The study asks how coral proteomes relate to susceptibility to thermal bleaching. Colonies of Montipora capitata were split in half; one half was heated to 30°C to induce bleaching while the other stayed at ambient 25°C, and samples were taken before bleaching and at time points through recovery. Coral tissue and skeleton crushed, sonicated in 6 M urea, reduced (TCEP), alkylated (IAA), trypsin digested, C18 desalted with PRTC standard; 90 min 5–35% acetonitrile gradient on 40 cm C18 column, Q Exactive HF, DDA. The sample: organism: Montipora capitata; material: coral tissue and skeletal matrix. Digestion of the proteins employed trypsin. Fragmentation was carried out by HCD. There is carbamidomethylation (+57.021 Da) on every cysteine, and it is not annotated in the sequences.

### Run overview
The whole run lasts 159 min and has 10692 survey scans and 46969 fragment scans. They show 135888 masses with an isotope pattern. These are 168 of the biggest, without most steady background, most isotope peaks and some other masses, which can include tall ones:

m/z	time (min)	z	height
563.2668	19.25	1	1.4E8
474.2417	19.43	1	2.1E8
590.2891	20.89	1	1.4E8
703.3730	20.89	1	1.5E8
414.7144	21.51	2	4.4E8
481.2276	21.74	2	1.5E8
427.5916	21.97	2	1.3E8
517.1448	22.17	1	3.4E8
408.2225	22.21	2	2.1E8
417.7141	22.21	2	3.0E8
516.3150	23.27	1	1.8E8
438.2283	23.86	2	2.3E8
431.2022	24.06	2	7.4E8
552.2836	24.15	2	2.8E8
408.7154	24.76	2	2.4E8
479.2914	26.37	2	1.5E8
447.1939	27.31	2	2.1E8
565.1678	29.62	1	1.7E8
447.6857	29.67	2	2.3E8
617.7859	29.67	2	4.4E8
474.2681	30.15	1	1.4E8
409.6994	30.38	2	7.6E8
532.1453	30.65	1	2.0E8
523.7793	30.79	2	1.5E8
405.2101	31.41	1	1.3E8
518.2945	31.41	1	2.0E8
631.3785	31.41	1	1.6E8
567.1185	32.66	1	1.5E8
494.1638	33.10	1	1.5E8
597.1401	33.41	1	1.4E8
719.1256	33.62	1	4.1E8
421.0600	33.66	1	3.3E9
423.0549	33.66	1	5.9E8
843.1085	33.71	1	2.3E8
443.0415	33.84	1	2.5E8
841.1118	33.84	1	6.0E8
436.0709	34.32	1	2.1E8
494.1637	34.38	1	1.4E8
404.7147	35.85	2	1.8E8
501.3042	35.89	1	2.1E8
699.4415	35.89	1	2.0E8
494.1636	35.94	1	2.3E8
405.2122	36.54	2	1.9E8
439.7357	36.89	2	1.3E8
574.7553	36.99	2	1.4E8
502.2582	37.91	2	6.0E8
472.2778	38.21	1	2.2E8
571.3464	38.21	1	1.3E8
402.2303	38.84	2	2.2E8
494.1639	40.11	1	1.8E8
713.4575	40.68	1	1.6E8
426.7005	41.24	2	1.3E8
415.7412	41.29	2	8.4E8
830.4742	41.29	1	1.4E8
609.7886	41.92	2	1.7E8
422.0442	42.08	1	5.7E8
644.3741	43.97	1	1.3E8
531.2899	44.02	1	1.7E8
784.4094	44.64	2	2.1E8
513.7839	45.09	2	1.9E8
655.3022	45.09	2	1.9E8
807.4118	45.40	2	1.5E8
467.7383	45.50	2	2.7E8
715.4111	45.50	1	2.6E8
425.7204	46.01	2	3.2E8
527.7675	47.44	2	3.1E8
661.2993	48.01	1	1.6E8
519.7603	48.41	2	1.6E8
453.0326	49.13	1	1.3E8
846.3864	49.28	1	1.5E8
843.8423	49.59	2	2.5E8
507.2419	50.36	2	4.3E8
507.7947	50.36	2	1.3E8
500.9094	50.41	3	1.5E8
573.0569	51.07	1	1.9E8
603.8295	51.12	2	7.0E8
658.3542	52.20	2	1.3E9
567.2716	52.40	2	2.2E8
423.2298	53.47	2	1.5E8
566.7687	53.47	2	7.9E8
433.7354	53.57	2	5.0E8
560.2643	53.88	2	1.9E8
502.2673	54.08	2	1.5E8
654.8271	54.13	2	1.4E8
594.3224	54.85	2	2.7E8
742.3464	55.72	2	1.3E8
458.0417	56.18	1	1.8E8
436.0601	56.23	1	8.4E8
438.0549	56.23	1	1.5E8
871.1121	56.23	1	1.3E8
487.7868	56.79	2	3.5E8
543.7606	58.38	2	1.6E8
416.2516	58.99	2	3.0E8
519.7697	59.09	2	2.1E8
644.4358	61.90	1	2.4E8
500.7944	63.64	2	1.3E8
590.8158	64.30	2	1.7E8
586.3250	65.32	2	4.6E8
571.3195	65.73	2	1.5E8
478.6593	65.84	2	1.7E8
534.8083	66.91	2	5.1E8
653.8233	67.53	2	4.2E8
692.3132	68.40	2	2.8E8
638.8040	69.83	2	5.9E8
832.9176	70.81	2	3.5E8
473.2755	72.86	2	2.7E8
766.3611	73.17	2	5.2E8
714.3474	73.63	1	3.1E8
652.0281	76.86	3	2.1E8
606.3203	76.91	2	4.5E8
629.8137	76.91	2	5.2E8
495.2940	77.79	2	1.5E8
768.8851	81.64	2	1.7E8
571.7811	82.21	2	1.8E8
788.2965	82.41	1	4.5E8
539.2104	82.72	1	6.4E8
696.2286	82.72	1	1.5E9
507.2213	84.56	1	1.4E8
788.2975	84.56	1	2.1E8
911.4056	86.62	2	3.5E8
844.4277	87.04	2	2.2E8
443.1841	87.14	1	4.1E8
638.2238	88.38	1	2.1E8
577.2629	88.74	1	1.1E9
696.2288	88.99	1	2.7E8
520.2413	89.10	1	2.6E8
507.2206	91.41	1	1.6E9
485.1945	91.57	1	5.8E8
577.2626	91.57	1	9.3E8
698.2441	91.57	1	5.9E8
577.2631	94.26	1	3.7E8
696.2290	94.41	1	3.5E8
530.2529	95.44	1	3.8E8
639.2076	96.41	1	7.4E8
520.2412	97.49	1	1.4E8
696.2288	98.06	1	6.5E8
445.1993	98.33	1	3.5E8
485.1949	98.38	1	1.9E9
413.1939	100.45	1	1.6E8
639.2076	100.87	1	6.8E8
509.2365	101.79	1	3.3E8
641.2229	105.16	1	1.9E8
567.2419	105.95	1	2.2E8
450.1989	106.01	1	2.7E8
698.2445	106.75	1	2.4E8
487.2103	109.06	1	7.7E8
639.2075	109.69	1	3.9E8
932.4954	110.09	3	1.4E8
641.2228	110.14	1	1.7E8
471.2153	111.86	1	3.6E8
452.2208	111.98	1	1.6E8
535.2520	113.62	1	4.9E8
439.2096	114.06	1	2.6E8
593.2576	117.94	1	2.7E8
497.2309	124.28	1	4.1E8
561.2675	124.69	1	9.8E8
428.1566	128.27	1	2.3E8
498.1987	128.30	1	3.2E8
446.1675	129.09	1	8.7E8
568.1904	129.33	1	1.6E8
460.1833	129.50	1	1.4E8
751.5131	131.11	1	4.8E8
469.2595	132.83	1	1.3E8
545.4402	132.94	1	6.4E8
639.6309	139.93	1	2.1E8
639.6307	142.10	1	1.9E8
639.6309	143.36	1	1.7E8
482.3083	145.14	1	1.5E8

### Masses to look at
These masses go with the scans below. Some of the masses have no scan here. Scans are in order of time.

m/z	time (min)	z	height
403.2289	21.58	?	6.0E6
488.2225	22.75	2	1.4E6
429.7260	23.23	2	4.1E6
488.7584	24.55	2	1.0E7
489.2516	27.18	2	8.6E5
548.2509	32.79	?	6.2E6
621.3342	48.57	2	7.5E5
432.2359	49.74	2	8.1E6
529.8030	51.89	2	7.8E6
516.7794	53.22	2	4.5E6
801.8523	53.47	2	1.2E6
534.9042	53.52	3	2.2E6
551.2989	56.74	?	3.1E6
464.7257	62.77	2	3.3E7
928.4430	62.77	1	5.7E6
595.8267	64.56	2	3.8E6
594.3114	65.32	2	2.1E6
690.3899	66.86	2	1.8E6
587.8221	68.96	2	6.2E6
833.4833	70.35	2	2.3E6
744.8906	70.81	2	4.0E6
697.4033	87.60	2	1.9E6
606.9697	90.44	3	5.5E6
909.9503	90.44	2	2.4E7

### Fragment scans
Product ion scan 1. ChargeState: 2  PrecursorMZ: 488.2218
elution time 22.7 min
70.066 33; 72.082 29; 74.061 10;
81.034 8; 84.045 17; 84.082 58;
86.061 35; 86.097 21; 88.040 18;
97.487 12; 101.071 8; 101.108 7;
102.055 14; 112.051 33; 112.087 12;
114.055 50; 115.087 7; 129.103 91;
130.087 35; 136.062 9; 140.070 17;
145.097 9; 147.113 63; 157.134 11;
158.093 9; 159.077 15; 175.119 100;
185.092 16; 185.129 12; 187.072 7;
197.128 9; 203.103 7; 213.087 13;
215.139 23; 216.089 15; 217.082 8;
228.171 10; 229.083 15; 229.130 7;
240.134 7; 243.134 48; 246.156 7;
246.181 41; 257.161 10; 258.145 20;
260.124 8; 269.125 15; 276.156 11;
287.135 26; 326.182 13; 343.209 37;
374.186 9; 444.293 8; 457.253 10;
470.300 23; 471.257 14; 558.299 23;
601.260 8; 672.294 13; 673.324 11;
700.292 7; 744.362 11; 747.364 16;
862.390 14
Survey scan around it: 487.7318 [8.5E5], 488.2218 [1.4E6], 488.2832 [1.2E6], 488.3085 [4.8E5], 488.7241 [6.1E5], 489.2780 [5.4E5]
Annotated peaks: [(147.113, "y1 +K"), (276.156, "y2 +E"), (747.364, "y6"), (374.186, "y6++"), (862.390, "y7 +D"), (114.055, "b1 +(ac)-A"), (229.083, "b2 +D"), (700.292, "b6"), (129.103, "y1-H2O"), (130.087, "y1-NH3"), (258.145, "y2-H2O"), (86.061, "a1"), (672.294, "a6"), (84.045, "immonium E-H2O"), (84.082, "immonium K-NH3"), (88.040, "immonium D"), (101.108, "immonium K"), (102.055, "immonium E"), (112.087, "immonium R-NH3")]
Proposed sequence: (ac)-ADADREEK, probable

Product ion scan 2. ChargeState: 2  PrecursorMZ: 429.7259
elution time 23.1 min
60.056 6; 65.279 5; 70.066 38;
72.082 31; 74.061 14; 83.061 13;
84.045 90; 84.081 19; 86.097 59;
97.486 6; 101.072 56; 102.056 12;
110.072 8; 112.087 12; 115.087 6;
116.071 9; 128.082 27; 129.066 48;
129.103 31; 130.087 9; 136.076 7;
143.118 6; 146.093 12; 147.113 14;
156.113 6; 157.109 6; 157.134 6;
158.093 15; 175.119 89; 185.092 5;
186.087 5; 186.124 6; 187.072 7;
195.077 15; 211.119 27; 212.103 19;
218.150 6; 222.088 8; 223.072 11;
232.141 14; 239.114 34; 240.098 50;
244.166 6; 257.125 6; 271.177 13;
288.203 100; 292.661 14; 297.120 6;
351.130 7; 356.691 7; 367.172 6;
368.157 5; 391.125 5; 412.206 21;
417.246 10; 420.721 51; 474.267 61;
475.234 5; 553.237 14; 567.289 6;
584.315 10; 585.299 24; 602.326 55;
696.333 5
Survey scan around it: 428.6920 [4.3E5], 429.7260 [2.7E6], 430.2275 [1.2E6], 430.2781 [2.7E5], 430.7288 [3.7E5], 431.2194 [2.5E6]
Annotated peaks: [(175.119, "y1 +R"), (288.203, "y2 +I"), (417.246, "y3 +E"), (474.267, "y4 +G"), (602.326, "y5 +Q"), (257.125, "b2 +QQ"), (157.109, "y1-H2O"), (158.093, "y1-NH3"), (271.177, "y2-NH3"), (584.315, "y5-H2O"), (585.299, "y5-NH3"), (292.661, "y5-H2O++"), (356.691, "y6-H2O++"), (239.114, "b2-H2O"), (240.098, "b2-NH3"), (367.172, "b3-H2O"), (368.157, "b3-NH3"), (553.237, "b5-H2O"), (101.072, "a1"), (420.721, "precursor-H2O++"), (186.087, "int(QG)"), (187.072, "int(GE)"), (84.045, "immonium E-H2O"), (86.097, "immonium L/I"), (102.056, "immonium E"), (112.087, "immonium R-NH3")]
Proposed sequence: QQQGEIR, secure

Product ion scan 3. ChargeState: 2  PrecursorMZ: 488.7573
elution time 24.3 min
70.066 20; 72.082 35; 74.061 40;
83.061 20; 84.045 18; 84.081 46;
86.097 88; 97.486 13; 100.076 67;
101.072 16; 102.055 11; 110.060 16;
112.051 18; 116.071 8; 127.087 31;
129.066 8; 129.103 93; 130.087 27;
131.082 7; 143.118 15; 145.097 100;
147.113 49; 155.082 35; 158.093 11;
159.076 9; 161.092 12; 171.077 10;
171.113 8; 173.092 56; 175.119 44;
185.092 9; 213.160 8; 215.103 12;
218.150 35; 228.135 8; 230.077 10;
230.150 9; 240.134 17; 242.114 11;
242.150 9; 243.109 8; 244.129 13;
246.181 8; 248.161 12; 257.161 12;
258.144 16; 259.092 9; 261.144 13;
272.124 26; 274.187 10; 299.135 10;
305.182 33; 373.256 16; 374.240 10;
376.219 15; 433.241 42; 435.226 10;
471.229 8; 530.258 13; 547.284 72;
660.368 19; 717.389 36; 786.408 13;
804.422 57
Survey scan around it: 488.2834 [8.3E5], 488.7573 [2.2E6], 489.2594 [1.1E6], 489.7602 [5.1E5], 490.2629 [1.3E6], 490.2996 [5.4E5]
Annotated peaks: [(147.113, "y1 +K"), (248.161, "y2 +T"), (305.182, "y3 +G"), (376.219, "y4 +A"), (433.241, "y5 +G"), (547.284, "y6 +N"), (660.368, "y7 +I"), (717.389, "y8 +G"), (804.422, "y9 +S"), (173.092, "b2 +AT"), (129.103, "y1-H2O"), (130.087, "y1-NH3"), (230.150, "y2-H2O"), (530.258, "y6-NH3"), (786.408, "y9-H2O"), (155.082, "b2-H2O"), (242.114, "b3-H2O"), (299.135, "b4-H2O"), (145.097, "a2"), (101.072, "int(GA-CO)"), (129.066, "int(GA)"), (131.082, "int(GT-CO)"), (143.118, "int(GI-CO)"), (159.076, "int(GT)"), (171.113, "int(GI)"), (228.135, "int(IN)"), (240.134, "int(SGI-H2O)"), (243.109, "int(NGA)"), (258.144, "int(SGI)"), (74.061, "immonium T"), (84.081, "immonium K-NH3"), (86.097, "immonium L/I")]
Proposed sequence: ATSGINGAGTK, secure

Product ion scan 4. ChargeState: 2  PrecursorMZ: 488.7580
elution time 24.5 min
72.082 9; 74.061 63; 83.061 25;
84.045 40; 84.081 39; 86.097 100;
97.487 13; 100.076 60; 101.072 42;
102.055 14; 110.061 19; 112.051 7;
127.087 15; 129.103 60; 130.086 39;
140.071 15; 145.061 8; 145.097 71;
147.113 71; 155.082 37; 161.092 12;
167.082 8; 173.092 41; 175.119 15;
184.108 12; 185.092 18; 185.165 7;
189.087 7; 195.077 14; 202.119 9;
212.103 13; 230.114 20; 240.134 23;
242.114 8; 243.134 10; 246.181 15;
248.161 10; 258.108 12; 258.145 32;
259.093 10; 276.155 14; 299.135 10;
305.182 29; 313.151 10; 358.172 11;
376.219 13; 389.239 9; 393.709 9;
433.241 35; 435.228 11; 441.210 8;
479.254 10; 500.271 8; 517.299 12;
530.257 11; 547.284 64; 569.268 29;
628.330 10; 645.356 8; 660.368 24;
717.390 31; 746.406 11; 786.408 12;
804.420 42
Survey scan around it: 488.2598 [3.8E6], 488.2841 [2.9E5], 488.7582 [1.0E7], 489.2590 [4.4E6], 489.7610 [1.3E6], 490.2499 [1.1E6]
The same precursor as scan 3 and at about the same time. Recurring here: scan 3's y2, y3, y4, y5, y6, y7, y8 and y9.
Annotated peaks: [(147.113, "y1 +K"), (248.161, "y2 +T"), (305.182, "y3 +G"), (376.219, "y4 +A"), (433.241, "y5 +G"), (547.284, "y6 +N"), (660.368, "y7 +I"), (717.390, "y8 +G"), (804.420, "y9 +S"), (173.092, "b2 +AT"), (129.103, "y1-H2O"), (130.086, "y1-NH3"), (530.257, "y6-NH3"), (786.408, "y9-H2O"), (393.709, "y9-H2O++"), (155.082, "b2-H2O"), (242.114, "b3-H2O"), (299.135, "b4-H2O"), (145.097, "a2"), (145.061, "int(SG)"), (161.092, "int(TS-CO)"), (189.087, "int(TS)"), (212.103, "int(AGT-H2O)"), (230.114, "int(AGT)"), (240.134, "int(SGI-H2O)"), (258.145, "int(SGI)"), (74.061, "immonium T"), (84.081, "immonium K-NH3"), (86.097, "immonium L/I")]
Proposed sequence: ATSGINGAGTK, secure

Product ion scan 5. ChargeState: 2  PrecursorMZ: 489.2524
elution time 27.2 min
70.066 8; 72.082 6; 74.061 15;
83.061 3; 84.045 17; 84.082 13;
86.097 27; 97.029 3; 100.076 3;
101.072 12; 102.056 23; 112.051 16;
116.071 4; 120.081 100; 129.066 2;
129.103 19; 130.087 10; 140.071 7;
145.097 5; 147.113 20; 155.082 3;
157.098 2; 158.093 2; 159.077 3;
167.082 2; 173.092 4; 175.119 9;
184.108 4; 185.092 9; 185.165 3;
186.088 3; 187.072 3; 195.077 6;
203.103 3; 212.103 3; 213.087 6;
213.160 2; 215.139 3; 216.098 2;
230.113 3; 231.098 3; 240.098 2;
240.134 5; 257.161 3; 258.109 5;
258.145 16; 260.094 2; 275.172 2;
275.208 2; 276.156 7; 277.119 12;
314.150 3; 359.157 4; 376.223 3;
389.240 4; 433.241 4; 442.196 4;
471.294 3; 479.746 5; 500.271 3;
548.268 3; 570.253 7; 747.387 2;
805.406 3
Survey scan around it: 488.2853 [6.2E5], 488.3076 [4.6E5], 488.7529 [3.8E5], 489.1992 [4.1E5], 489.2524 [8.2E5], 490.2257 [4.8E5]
Annotated peaks: [(147.113, "y1 +K"), (275.172, "y3 +AG"), (376.223, "y4 +T"), (433.241, "y5 +G"), (548.268, "y6 +D"), (230.113, "b2 +TQ"), (129.103, "y1-H2O"), (130.087, "y1-NH3"), (257.161, "y3-H2O"), (258.145, "y3-NH3"), (212.103, "b2-H2O"), (213.087, "b2-NH3"), (74.061, "a1"), (84.045, "immonium Q-NH3"), (84.082, "immonium K-NH3"), (86.097, "immonium L/I"), (101.072, "immonium Q")]
Proposed sequence: TQSLDGTAGK, uncertain; else ATSGIN(deam)GAGTK, uncertain

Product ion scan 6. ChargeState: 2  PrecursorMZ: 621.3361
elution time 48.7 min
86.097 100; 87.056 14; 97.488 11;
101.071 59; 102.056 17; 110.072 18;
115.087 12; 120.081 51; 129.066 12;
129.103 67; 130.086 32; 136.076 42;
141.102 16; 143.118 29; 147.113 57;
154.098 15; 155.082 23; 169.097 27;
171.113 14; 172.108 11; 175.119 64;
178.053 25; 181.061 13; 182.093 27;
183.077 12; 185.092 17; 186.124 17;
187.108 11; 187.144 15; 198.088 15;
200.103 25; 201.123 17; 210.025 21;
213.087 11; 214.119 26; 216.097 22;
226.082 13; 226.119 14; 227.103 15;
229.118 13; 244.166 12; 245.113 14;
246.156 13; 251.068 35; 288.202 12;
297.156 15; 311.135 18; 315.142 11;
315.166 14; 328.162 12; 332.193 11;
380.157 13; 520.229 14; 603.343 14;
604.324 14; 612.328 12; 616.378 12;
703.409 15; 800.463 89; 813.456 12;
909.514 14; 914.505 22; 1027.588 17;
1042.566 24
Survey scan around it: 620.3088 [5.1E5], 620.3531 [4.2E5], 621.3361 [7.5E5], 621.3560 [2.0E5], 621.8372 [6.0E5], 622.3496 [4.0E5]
Annotated peaks: [(175.119, "y1 +R"), (288.202, "y2 +L"), (616.378, "y5 +SIQ"), (703.409, "y6 +S"), (800.463, "y7 +P"), (914.505, "y8 +N"), (1042.566, "y9 +Q"), (200.103, "b2 +QA"), (328.162, "b3 +Q"), (182.093, "b2-H2O"), (183.077, "b2-NH3"), (311.135, "b3-NH3"), (101.071, "a1"), (172.108, "a2"), (612.328, "precursor-H2O++"), (86.097, "immonium L/I"), (87.056, "immonium N")]
Proposed sequence: QAQNPSSIQLR, secure

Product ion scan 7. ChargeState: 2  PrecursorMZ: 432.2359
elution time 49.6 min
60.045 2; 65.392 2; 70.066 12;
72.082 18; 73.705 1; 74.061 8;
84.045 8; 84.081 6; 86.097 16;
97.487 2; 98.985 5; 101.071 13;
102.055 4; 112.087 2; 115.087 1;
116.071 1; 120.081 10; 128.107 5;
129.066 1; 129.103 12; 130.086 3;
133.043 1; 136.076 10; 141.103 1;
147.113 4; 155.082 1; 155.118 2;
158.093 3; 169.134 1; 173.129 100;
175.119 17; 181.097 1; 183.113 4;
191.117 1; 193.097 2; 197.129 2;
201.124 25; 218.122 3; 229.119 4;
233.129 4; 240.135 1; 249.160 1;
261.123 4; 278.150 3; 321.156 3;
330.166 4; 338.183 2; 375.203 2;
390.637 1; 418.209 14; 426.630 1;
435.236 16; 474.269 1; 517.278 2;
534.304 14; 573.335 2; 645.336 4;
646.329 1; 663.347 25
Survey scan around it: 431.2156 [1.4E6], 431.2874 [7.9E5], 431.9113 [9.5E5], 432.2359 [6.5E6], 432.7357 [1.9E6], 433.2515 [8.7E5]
Annotated peaks: [(175.119, "y1 +R"), (338.183, "y2 +Y"), (435.236, "y3 +P"), (534.304, "y4 +V"), (663.347, "y5 +E"), (201.124, "b2 +TV"), (330.166, "b3 +E"), (158.093, "y1-NH3"), (321.156, "y2-NH3"), (418.209, "y3-NH3"), (517.278, "y4-NH3"), (645.336, "y5-H2O"), (183.113, "b2-H2O"), (74.061, "a1"), (173.129, "a2"), (169.134, "int(VP-CO)"), (197.129, "int(VP)"), (229.119, "int(VE)"), (233.129, "int(PY-CO)"), (261.123, "int(PY)"), (70.066, "immonium P"), (72.082, "immonium V"), (84.045, "immonium E-H2O"), (102.055, "immonium E"), (112.087, "immonium R-NH3"), (136.076, "immonium Y")]
Proposed sequence: TVEVPYR, secure

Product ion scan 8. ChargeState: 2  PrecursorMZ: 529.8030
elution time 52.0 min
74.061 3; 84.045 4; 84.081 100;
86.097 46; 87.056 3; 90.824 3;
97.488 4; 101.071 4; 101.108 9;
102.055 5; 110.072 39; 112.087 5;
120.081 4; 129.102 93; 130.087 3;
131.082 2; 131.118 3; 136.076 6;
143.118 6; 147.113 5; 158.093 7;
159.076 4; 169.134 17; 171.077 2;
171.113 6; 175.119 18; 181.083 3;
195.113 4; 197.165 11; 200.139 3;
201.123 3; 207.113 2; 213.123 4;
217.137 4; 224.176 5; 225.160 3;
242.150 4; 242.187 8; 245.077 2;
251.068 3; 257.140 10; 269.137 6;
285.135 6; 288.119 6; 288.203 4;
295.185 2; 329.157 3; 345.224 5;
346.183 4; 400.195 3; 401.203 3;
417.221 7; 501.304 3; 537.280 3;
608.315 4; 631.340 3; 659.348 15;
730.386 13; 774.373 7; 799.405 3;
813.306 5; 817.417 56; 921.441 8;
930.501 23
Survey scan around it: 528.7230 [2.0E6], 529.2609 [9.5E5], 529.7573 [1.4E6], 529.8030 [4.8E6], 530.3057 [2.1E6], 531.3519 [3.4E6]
Annotated peaks: [(175.119, "y1 +R"), (346.183, "y3 +NG"), (417.221, "y4 +A"), (659.348, "y6 +EL"), (730.386, "y7 +A"), (817.417, "y8 +S"), (930.501, "y9 +L"), (242.187, "b2 +KL"), (158.093, "y1-NH3"), (329.157, "y3-NH3"), (400.195, "y4-NH3"), (257.140, "y5-NH3++"), (799.405, "y8-H2O"), (224.176, "b2-H2O"), (225.160, "b2-NH3"), (101.108, "a1"), (288.119, "int(SAE)"), (401.203, "int(LSAE)"), (84.045, "immonium E-H2O"), (84.081, "immonium K-NH3"), (86.097, "immonium L/I"), (87.056, "immonium N"), (102.055, "immonium E"), (112.087, "immonium R-NH3")]
Proposed sequence: KLSAELANGR, favoured; else KLSAEIANGR, outside chance; else KLASELANGR, outside chance

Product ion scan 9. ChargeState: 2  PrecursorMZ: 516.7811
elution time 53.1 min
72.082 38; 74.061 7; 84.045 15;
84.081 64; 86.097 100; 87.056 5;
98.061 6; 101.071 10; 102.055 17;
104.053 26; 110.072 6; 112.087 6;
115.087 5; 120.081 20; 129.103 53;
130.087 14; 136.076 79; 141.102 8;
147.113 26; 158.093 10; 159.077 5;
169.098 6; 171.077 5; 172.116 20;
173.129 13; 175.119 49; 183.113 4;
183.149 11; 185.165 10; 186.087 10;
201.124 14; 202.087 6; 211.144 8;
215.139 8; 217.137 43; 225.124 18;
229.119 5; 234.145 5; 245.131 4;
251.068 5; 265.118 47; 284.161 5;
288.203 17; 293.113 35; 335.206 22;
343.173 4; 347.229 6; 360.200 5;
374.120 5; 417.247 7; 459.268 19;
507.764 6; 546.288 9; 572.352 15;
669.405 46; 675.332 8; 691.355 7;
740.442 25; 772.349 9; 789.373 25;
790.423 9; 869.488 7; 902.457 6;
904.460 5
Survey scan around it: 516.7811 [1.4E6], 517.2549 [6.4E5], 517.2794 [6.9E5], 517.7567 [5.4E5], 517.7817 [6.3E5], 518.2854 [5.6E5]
Annotated peaks: [(175.119, "y1 +R"), (360.200, "y3 +NA"), (459.268, "y4 +V"), (572.352, "y5 +L"), (669.405, "y6 +P"), (335.206, "y6++"), (740.442, "y7 +A"), (869.488, "y8 +E"), (293.113, "b2 +YE"), (158.093, "y1-NH3"), (343.173, "y3-NH3"), (265.118, "a2"), (141.102, "int(AP-CO)"), (169.098, "int(AP)"), (183.149, "int(PL-CO)"), (186.087, "int(NA)"), (211.144, "int(PL)"), (72.082, "immonium V"), (84.045, "immonium E-H2O"), (86.097, "immonium L/I"), (87.056, "immonium N"), (102.055, "immonium E"), (112.087, "immonium R-NH3"), (136.076, "immonium Y")]
Proposed sequence: YEAPLVNAR, secure

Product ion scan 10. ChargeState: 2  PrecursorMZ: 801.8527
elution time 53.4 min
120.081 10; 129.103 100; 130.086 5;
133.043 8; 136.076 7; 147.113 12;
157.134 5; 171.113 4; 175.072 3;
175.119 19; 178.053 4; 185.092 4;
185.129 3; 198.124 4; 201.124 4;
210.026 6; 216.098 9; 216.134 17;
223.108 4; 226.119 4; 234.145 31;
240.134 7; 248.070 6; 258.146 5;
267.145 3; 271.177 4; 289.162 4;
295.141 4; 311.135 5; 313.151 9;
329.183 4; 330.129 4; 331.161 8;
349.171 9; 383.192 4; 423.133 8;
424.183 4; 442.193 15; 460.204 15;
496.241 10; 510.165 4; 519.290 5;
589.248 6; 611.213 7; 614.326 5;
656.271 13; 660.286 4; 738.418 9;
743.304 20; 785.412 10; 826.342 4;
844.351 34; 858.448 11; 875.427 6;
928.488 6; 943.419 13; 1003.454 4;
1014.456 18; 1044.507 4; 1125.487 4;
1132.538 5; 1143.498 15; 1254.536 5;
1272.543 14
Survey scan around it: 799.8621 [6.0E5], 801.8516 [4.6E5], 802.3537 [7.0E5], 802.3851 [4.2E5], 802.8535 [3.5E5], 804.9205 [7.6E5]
Annotated peaks: [(147.113, "y1 +K"), (234.145, "y2 +S"), (349.171, "y3 +D"), (496.241, "y4 +F"), (656.271, "y5 +C"), (743.304, "y6 +S"), (844.351, "y7 +T"), (943.419, "y8 +V"), (1014.456, "y9 +A"), (1143.498, "y10 +E"), (1272.543, "y11 +E"), (331.161, "b3 +DSK"), (460.204, "b4 +E"), (589.248, "b5 +E"), (660.286, "b6 +A"), (1254.536, "b11"), (129.103, "y1-H2O"), (130.086, "y1-NH3"), (216.134, "y2-H2O"), (826.342, "y7-H2O"), (1125.487, "y10-H2O"), (313.151, "b3-H2O"), (442.193, "b4-H2O"), (175.072, "a2"), (171.113, "int(AV)"), (201.124, "int(VT)"), (240.134, "int(KE-H2O)"), (248.070, "int(SC)"), (258.146, "int(KE)"), (330.129, "int(EEA)"), (423.133, "int(CFD)"), (510.165, "int(SCFD)"), (120.081, "immonium F"), (133.043, "immonium C(cam)")]
Proposed sequence: DSKEEAVTSCFDSK, secure

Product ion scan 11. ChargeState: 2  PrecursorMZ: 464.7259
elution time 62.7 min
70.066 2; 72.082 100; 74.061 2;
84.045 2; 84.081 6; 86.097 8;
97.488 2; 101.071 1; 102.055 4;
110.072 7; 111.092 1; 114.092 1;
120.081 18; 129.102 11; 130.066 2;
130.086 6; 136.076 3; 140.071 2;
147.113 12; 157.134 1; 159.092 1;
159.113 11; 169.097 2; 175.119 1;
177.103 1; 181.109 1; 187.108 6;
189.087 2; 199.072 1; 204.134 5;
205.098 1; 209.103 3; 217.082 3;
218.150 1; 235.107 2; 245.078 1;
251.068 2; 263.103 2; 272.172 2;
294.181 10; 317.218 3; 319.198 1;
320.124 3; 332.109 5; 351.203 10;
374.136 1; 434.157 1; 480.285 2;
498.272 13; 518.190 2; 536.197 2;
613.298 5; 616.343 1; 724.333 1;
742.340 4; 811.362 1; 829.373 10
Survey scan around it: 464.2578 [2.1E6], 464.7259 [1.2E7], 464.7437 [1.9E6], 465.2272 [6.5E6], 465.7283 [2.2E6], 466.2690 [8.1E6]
Annotated peaks: [(147.113, "y1 +K"), (294.181, "y2 +F"), (351.203, "y3 +G"), (498.272, "y4 +F"), (613.298, "y5 +D"), (742.340, "y6 +E"), (829.373, "y7 +S"), (187.108, "b2 +VS"), (129.102, "y1-H2O"), (130.086, "y1-NH3"), (724.333, "y6-H2O"), (811.362, "y7-H2O"), (169.097, "b2-H2O"), (159.113, "a2"), (177.103, "int(FG-CO)"), (189.087, "int(SE-CO)"), (199.072, "int(SE-H2O)"), (205.098, "int(FG)"), (217.082, "int(SE)"), (235.107, "int(DF-CO)"), (245.078, "int(ED)"), (263.103, "int(DF)"), (320.124, "int(DFG)"), (332.109, "int(SED)"), (72.082, "immonium V"), (84.045, "immonium E-H2O"), (84.081, "immonium K-NH3"), (102.055, "immonium E"), (120.081, "immonium F")]
Proposed sequence: VSEDFGFK, secure

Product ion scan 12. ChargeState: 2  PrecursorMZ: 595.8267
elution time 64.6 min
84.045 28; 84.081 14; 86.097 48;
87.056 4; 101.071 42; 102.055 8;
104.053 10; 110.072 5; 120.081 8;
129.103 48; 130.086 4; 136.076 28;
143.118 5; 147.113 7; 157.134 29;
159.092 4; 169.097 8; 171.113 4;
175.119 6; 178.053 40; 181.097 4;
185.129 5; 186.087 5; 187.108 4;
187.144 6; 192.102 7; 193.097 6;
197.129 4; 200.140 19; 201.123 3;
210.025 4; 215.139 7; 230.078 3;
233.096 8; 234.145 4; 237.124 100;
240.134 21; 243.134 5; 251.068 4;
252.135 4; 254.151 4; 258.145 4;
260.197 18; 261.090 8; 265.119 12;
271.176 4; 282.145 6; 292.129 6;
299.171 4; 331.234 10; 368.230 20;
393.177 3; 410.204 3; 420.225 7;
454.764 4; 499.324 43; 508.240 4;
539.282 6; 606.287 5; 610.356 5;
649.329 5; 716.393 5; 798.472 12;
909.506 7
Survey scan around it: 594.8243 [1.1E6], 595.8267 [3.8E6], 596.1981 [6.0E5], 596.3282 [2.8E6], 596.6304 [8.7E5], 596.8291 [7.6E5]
Annotated peaks: [(260.197, "y2 +KL"), (331.234, "y3 +A"), (499.324, "y5 +PA"), (798.472, "y8 +GLE"), (265.119, "b2 +TY"), (393.177, "b3 +Q"), (610.356, "y6-H2O"), (909.506, "y9-NH3"), (454.764, "y9-H2O++"), (237.124, "a2"), (240.134, "int(PAA)"), (271.176, "int(AAK)"), (299.171, "int(QGL)"), (368.230, "int(PAAK)"), (84.045, "immonium E-H2O"), (84.081, "immonium K-NH3"), (86.097, "immonium L/I"), (101.071, "immonium Q"), (102.055, "immonium E"), (136.076, "immonium Y")]
Proposed sequence: TYQGLEPAAKL, secure

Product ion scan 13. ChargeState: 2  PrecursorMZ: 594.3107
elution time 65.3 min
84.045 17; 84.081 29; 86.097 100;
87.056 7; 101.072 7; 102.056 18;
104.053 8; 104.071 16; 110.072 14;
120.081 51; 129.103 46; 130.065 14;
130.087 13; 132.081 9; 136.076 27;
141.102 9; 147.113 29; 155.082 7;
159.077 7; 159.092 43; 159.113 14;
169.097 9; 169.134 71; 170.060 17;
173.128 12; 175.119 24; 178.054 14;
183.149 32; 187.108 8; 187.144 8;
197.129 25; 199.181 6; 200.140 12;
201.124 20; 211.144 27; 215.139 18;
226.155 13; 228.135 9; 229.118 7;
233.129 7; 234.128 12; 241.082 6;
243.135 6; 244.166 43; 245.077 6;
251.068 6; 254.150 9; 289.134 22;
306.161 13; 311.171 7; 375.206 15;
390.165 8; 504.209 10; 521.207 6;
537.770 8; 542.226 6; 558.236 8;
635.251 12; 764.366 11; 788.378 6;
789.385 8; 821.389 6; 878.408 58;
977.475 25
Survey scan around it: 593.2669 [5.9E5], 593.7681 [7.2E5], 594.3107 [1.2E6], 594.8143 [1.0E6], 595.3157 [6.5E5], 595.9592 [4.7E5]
Annotated peaks: [(147.113, "y1 +K"), (244.166, "y2 +P"), (375.206, "y3 +M"), (764.366, "y6 +PYE"), (821.389, "y7 +G"), (878.408, "y8 +G"), (977.475, "y9 +V"), (537.770, "y10++ +P"), (211.144, "b2 +LP"), (129.103, "y1-H2O"), (130.087, "y1-NH3"), (226.155, "y2-H2O"), (183.149, "a2"), (254.150, "int(PVG)"), (311.171, "int(PVGG)"), (390.165, "int(PYE)"), (521.207, "int(PYEM)"), (84.045, "immonium E-H2O"), (84.081, "immonium K-NH3"), (86.097, "immonium L/I"), (102.056, "immonium E"), (104.053, "immonium M"), (136.076, "immonium Y")]
Proposed sequence: LPVGGPYEMPK, secure

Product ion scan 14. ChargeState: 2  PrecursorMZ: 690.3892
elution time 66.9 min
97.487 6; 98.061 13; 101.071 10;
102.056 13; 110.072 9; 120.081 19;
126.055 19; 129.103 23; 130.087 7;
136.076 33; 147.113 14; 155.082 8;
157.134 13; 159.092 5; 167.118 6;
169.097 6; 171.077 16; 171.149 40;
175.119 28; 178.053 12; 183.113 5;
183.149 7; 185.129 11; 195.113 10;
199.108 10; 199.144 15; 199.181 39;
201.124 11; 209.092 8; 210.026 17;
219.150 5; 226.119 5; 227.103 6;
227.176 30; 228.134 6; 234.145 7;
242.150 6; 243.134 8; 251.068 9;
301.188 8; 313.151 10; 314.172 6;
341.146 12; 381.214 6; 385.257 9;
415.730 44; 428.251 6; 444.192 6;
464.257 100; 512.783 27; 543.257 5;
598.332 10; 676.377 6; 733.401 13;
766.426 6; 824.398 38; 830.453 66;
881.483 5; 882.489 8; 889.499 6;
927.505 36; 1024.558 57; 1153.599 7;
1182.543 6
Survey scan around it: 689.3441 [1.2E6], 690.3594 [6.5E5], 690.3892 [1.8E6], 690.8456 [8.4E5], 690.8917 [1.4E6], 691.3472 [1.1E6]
Annotated peaks: [(175.119, "y1 +R"), (385.257, "y3 +PI"), (676.377, "y5 +YQ"), (733.401, "y6 +G"), (830.453, "y7 +P"), (415.730, "y7++"), (927.505, "y8 +P"), (464.257, "y8++"), (1024.558, "y9 +P"), (512.783, "y9++"), (1153.599, "y10 +E"), (227.176, "b2 +IL"), (199.181, "a2"), (155.082, "int(PG)"), (167.118, "int(PP-CO)"), (195.113, "int(PP)"), (199.108, "int(EP-CO)"), (209.092, "int(EP-H2O)"), (226.119, "int(QP)"), (227.103, "int(EP)"), (243.134, "int(LE)"), (543.257, "int(PPGYQ)"), (101.071, "immonium Q"), (102.056, "immonium E"), (136.076, "immonium Y")]
Proposed sequence: ILEPPPGYQPIR, secure

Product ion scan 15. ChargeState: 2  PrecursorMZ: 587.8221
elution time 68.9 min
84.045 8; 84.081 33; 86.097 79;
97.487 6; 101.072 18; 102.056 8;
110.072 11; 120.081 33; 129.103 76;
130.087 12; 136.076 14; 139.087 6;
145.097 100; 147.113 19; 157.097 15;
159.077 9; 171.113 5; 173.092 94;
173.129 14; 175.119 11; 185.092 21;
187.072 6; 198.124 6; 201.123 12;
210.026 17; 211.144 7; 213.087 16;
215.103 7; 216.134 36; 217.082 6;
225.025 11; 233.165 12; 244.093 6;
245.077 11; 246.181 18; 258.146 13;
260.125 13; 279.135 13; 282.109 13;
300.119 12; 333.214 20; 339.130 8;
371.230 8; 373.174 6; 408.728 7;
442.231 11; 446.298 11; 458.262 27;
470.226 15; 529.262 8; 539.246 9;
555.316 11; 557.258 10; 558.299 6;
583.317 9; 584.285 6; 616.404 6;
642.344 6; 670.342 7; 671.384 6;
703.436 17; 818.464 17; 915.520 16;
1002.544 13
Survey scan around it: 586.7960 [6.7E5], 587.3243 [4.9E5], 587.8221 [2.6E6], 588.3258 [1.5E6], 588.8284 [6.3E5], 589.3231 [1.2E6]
Annotated peaks: [(246.181, "y2 +KV"), (333.214, "y3 +S"), (446.298, "y4 +L"), (616.404, "y6 +GL"), (703.436, "y7 +S"), (818.464, "y8 +D"), (915.520, "y9 +P"), (458.262, "y9++"), (1002.544, "y10 +S"), (173.092, "b2 +TA"), (260.125, "b3 +S"), (145.097, "a2"), (258.146, "int(SGL)"), (282.109, "int(SPD-H2O)"), (300.119, "int(SPD)"), (371.230, "int(SGLL)"), (373.174, "int(DSGL)"), (470.226, "int(PDSGL)"), (84.081, "immonium K-NH3"), (86.097, "immonium L/I")]
Proposed sequence: TASPDSGLLSKV, secure

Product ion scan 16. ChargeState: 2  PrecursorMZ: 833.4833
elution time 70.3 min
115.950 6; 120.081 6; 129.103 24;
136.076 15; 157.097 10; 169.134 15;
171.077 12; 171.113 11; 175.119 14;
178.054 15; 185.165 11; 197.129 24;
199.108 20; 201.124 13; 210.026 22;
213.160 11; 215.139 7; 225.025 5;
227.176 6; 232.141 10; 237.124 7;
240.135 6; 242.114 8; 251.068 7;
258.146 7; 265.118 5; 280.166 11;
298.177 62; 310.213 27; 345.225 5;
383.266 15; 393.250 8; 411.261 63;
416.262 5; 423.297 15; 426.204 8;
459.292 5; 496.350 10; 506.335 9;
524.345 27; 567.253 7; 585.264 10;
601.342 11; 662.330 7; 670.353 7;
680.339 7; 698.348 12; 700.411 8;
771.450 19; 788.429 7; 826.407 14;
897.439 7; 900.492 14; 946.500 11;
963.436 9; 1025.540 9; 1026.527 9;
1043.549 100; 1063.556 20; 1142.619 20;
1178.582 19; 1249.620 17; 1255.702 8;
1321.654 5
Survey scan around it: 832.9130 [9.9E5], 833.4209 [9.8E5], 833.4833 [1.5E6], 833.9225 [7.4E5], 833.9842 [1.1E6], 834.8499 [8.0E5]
Annotated peaks: [(459.292, "y4"), (788.429, "y8"), (946.500, "y10 +GT"), (1043.549, "y11 +P"), (1142.619, "y12 +V"), (1255.702, "y13 +I"), (199.108, "b2 +TP"), (298.177, "b3 +V"), (411.261, "b4 +I"), (524.345, "b5 +I"), (129.103, "y1-H2O"), (201.124, "y2-NH3"), (1025.540, "y11-H2O"), (1026.527, "y11-NH3"), (280.166, "b3-H2O"), (393.250, "b4-H2O"), (506.335, "b5-H2O"), (171.113, "a2"), (383.266, "a4"), (496.350, "a5"), (169.134, "int(PV-CO)"), (185.165, "int(VI-CO)"), (197.129, "int(PV)"), (213.160, "int(VI)"), (227.176, "int(II)"), (310.213, "int(PVI)"), (423.297, "int(PVII)")]
Proposed sequence: TPVIIVPGTGGSQLQAK, secure
Likely co-fragmented peptide: GVTSAADYEAVNAALGR (2+, m/z 832.92): b2 157.097, y1 175.119, y2 232.141, b3 258.146, y3 345.225, y4 416.262, y6 601.342, y7 700.411, y8 771.450, y9 900.492, y10 1063.556, y11 1178.582, y12 1249.620

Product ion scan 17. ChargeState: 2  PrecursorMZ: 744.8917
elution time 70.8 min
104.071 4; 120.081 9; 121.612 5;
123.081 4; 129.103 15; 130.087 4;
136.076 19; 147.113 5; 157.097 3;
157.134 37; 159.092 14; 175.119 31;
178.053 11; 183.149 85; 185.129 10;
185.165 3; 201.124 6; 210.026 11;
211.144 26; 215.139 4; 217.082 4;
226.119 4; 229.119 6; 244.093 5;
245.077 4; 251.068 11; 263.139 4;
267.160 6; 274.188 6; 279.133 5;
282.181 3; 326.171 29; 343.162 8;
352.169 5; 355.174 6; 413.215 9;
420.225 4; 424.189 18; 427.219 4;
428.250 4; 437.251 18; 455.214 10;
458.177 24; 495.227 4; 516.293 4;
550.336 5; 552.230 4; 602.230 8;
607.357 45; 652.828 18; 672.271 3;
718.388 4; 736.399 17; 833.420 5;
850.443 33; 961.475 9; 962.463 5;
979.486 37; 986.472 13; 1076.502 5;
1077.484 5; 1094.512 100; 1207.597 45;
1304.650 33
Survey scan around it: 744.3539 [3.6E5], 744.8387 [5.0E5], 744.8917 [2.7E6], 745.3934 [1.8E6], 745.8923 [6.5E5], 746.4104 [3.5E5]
Annotated peaks: [(175.119, "y1 +R"), (274.188, "y2 +V"), (437.251, "y3 +Y"), (550.336, "y4 +I"), (607.357, "y5 +G"), (736.399, "y6 +E"), (850.443, "y7 +N"), (979.486, "y8 +E"), (1094.512, "y9 +D"), (1207.597, "y10 +L"), (1304.650, "y11 +P"), (652.828, "y11++"), (185.129, "b2 +AI"), (282.181, "b3 +P"), (420.225, "y3-NH3"), (718.388, "y6-H2O"), (833.420, "y7-NH3"), (961.475, "y8-H2O"), (962.463, "y8-NH3"), (1076.502, "y9-H2O"), (1077.484, "y9-NH3"), (157.134, "a2"), (183.149, "int(IP-CO)"), (201.124, "int(LD-CO)"), (211.144, "int(IP)"), (217.082, "int(DE-CO)"), (229.119, "int(LD)"), (244.093, "int(EN)"), (245.077, "int(DE)"), (263.139, "int(YV)"), (326.171, "int(PLD)"), (455.214, "int(PLDE)"), (136.076, "immonium Y")]
Proposed sequence: AIPLDENEGIYVR, secure

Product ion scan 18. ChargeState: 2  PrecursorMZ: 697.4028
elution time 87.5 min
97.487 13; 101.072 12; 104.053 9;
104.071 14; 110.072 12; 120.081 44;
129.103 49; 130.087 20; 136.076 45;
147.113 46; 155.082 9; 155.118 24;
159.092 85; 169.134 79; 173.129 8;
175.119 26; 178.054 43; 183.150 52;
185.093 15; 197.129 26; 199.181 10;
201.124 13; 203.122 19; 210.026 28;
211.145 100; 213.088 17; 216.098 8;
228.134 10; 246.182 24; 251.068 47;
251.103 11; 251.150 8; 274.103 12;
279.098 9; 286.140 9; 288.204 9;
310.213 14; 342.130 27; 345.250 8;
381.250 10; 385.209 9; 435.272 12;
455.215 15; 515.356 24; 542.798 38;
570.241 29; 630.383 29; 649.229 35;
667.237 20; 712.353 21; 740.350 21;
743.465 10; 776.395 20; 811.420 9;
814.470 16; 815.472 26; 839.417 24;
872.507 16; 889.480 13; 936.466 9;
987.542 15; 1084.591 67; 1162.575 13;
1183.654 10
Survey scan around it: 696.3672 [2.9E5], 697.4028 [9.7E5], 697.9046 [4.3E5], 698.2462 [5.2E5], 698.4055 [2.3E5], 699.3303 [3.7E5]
Annotated peaks: [(147.113, "y1 +K"), (246.182, "y2 +V"), (345.250, "y3 +V"), (515.356, "y5 +GL"), (630.383, "y6 +D"), (743.465, "y7 +L"), (872.507, "y8 +E"), (987.542, "y9 +D"), (1084.591, "y10 +P"), (542.798, "y10++"), (1183.654, "y11 +V"), (211.145, "b2 +IP"), (310.213, "b3 +V"), (936.466, "b9"), (129.103, "y1-H2O"), (130.087, "y1-NH3"), (183.150, "a2"), (286.140, "int(LDG)"), (342.130, "int(PDE)"), (385.209, "int(DGLV)"), (455.215, "int(PDEL)"), (570.241, "int(PDELD)")]
Proposed sequence: IPVPDELDGLVVK, secure

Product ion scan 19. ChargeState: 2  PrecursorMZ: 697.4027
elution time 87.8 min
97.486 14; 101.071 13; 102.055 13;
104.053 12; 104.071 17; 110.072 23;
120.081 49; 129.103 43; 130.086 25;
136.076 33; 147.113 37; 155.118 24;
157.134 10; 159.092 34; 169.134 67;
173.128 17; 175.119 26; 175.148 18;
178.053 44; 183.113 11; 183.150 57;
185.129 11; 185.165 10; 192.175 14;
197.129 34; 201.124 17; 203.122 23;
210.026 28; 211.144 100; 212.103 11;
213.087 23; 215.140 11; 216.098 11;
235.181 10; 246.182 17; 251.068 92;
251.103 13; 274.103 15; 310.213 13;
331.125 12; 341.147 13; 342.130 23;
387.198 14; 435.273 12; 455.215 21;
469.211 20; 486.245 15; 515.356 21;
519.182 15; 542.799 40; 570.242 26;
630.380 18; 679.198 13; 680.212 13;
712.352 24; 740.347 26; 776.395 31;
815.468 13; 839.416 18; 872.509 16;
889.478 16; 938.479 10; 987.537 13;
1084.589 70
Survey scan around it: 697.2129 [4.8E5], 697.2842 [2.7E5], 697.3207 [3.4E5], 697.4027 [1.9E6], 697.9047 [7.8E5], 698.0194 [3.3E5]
The same precursor as scan 18 and at about the same time. Recurring here: that scan's y1, y2, y5, y6, y8, y9, y10 and y10++.
Annotated peaks: [(147.113, "y1 +K"), (246.182, "y2 +V"), (515.356, "y5 +GLV"), (630.380, "y6 +D"), (872.509, "y8 +EL"), (987.537, "y9 +D"), (1084.589, "y10 +P"), (542.799, "y10++"), (211.144, "b2 +IP"), (310.213, "b3 +V"), (129.103, "y1-H2O"), (130.086, "y1-NH3"), (183.150, "a2"), (342.130, "int(PDE)"), (455.215, "int(PDEL)"), (570.242, "int(PDELD)"), (102.055, "immonium E")]
Proposed sequence: IPVPDELDGLVVK, secure

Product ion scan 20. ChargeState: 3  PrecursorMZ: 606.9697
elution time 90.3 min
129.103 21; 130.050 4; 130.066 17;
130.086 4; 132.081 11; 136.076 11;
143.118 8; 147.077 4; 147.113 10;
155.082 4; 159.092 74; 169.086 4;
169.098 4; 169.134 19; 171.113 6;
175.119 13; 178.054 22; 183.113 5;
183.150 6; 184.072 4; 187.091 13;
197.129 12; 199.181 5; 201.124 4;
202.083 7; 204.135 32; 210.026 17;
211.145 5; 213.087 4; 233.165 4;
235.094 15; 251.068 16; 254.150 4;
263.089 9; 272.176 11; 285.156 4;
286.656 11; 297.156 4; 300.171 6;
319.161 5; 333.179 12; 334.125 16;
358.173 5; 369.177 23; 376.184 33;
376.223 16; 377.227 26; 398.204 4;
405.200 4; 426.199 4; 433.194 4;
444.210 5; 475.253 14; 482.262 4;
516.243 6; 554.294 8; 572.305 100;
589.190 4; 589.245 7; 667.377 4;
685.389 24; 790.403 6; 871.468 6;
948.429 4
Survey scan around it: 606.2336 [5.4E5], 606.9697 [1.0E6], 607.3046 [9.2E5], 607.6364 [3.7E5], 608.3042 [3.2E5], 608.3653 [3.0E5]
Annotated peaks: [(147.113, "y1 +K"), (204.135, "y2 +G"), (319.161, "y3 +D"), (376.184, "y4 +G"), (475.253, "y5 +V"), (572.305, "y6 +P"), (286.656, "y6++"), (685.389, "y7 +L"), (871.468, "y8 +W"), (263.089, "b2 +MM"), (334.125, "b3 +A"), (433.194, "b4 +V"), (948.429, "b9"), (129.103, "y1-H2O"), (130.086, "y1-NH3"), (358.173, "y4-H2O"), (554.294, "y6-H2O"), (667.377, "y7-H2O"), (235.094, "a2"), (405.200, "a4"), (143.118, "int(AV-CO)"), (169.134, "int(PV-CO)"), (171.113, "int(AV)"), (183.150, "int(LP-CO)"), (184.072, "int(NS-H2O)"), (197.129, "int(PV)"), (202.083, "int(NS)"), (211.145, "int(LP)"), (254.150, "int(PVG)"), (272.176, "int(LW-CO)"), (285.156, "int(AVN)"), (300.171, "int(LW)"), (369.177, "int(PVGD)"), (426.199, "int(PVGDG)"), (159.092, "immonium W")]
Proposed sequence: MMAVNSSNLWLPVGDGK, secure

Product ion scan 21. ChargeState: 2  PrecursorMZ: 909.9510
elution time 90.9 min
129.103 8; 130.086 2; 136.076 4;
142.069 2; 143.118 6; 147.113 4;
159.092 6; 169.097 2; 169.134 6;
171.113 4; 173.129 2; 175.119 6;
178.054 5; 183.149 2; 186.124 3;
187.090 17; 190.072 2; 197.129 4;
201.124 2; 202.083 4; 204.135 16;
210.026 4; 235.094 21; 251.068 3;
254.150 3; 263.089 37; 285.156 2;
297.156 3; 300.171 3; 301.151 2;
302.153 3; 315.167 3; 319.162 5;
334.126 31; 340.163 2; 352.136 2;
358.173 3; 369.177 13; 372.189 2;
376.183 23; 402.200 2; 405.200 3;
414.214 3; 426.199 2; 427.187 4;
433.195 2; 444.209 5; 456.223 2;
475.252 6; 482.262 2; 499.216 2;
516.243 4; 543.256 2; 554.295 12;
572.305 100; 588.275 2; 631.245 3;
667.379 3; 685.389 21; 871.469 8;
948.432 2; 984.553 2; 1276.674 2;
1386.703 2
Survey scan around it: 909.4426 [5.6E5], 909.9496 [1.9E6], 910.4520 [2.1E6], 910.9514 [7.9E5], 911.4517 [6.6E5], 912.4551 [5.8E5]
The same neutral mass as scan 20, in a different charge state. Shared peaks include scan 20's y1, y2, y3, y4, y5, y6, y7 and y8.
Annotated peaks: [(147.113, "y1 +K"), (204.135, "y2 +G"), (319.162, "y3 +D"), (376.183, "y4 +G"), (475.252, "y5 +V"), (572.305, "y6 +P"), (685.389, "y7 +L"), (871.469, "y8 +W"), (984.553, "y9 +L"), (1386.703, "y13"), (263.089, "b2 +MM"), (334.126, "b3 +A"), (433.195, "b4 +V"), (948.432, "b9"), (129.103, "y1-H2O"), (130.086, "y1-NH3"), (186.124, "y2-H2O"), (301.151, "y3-H2O"), (358.173, "y4-H2O"), (554.295, "y6-H2O"), (667.379, "y7-H2O"), (235.094, "a2"), (405.200, "a4"), (143.118, "int(AV-CO)"), (169.134, "int(PV-CO)"), (171.113, "int(AV)"), (197.129, "int(PV)"), (202.083, "int(NS)"), (254.150, "int(PVG)"), (285.156, "int(AVN)"), (297.156, "int(SNL-H2O)"), (300.171, "int(LW)"), (302.153, "int(MAV)"), (315.167, "int(SNL)"), (369.177, "int(PVGD)"), (372.189, "int(AVNS)"), (402.200, "int(SSNL)"), (414.214, "int(NLW)"), (426.199, "int(PVGDG)"), (159.092, "immonium W")]
Proposed sequence: MMAVNSSNLWLPVGDGK, secure

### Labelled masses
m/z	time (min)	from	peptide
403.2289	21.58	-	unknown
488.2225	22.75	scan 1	(ac)-ADADREEK
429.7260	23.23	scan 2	QQQGEIR
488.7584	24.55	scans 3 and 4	ATSGINGAGTK
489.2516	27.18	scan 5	TQSLDGTAGK (only a guess)
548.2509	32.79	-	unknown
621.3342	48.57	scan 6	QAQNPSSIQLR
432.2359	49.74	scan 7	TVEVPYR
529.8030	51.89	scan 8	KLSAELANGR (I or L uncertain)
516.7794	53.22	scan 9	YEAPLVNAR
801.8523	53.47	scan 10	DSKEEAVTSCFDSK
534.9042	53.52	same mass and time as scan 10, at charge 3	DSKEEAVTSCFDSK
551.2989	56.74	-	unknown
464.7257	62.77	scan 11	VSEDFGFK
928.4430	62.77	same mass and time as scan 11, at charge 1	VSEDFGFK
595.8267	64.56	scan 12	TYQGLEPAAKL
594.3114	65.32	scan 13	LPVGGPYEMPK
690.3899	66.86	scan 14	ILEPPPGYQPIR
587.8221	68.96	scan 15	TASPDSGLLSKV
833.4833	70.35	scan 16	TPVIIVPGTGGSQLQAK
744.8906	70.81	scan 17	AIPLDENEGIYVR
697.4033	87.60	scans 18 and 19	IPVPDELDGLVVK
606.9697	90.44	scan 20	MMAVNSSNLWLPVGDGK
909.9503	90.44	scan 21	MMAVNSSNLWLPVGDGK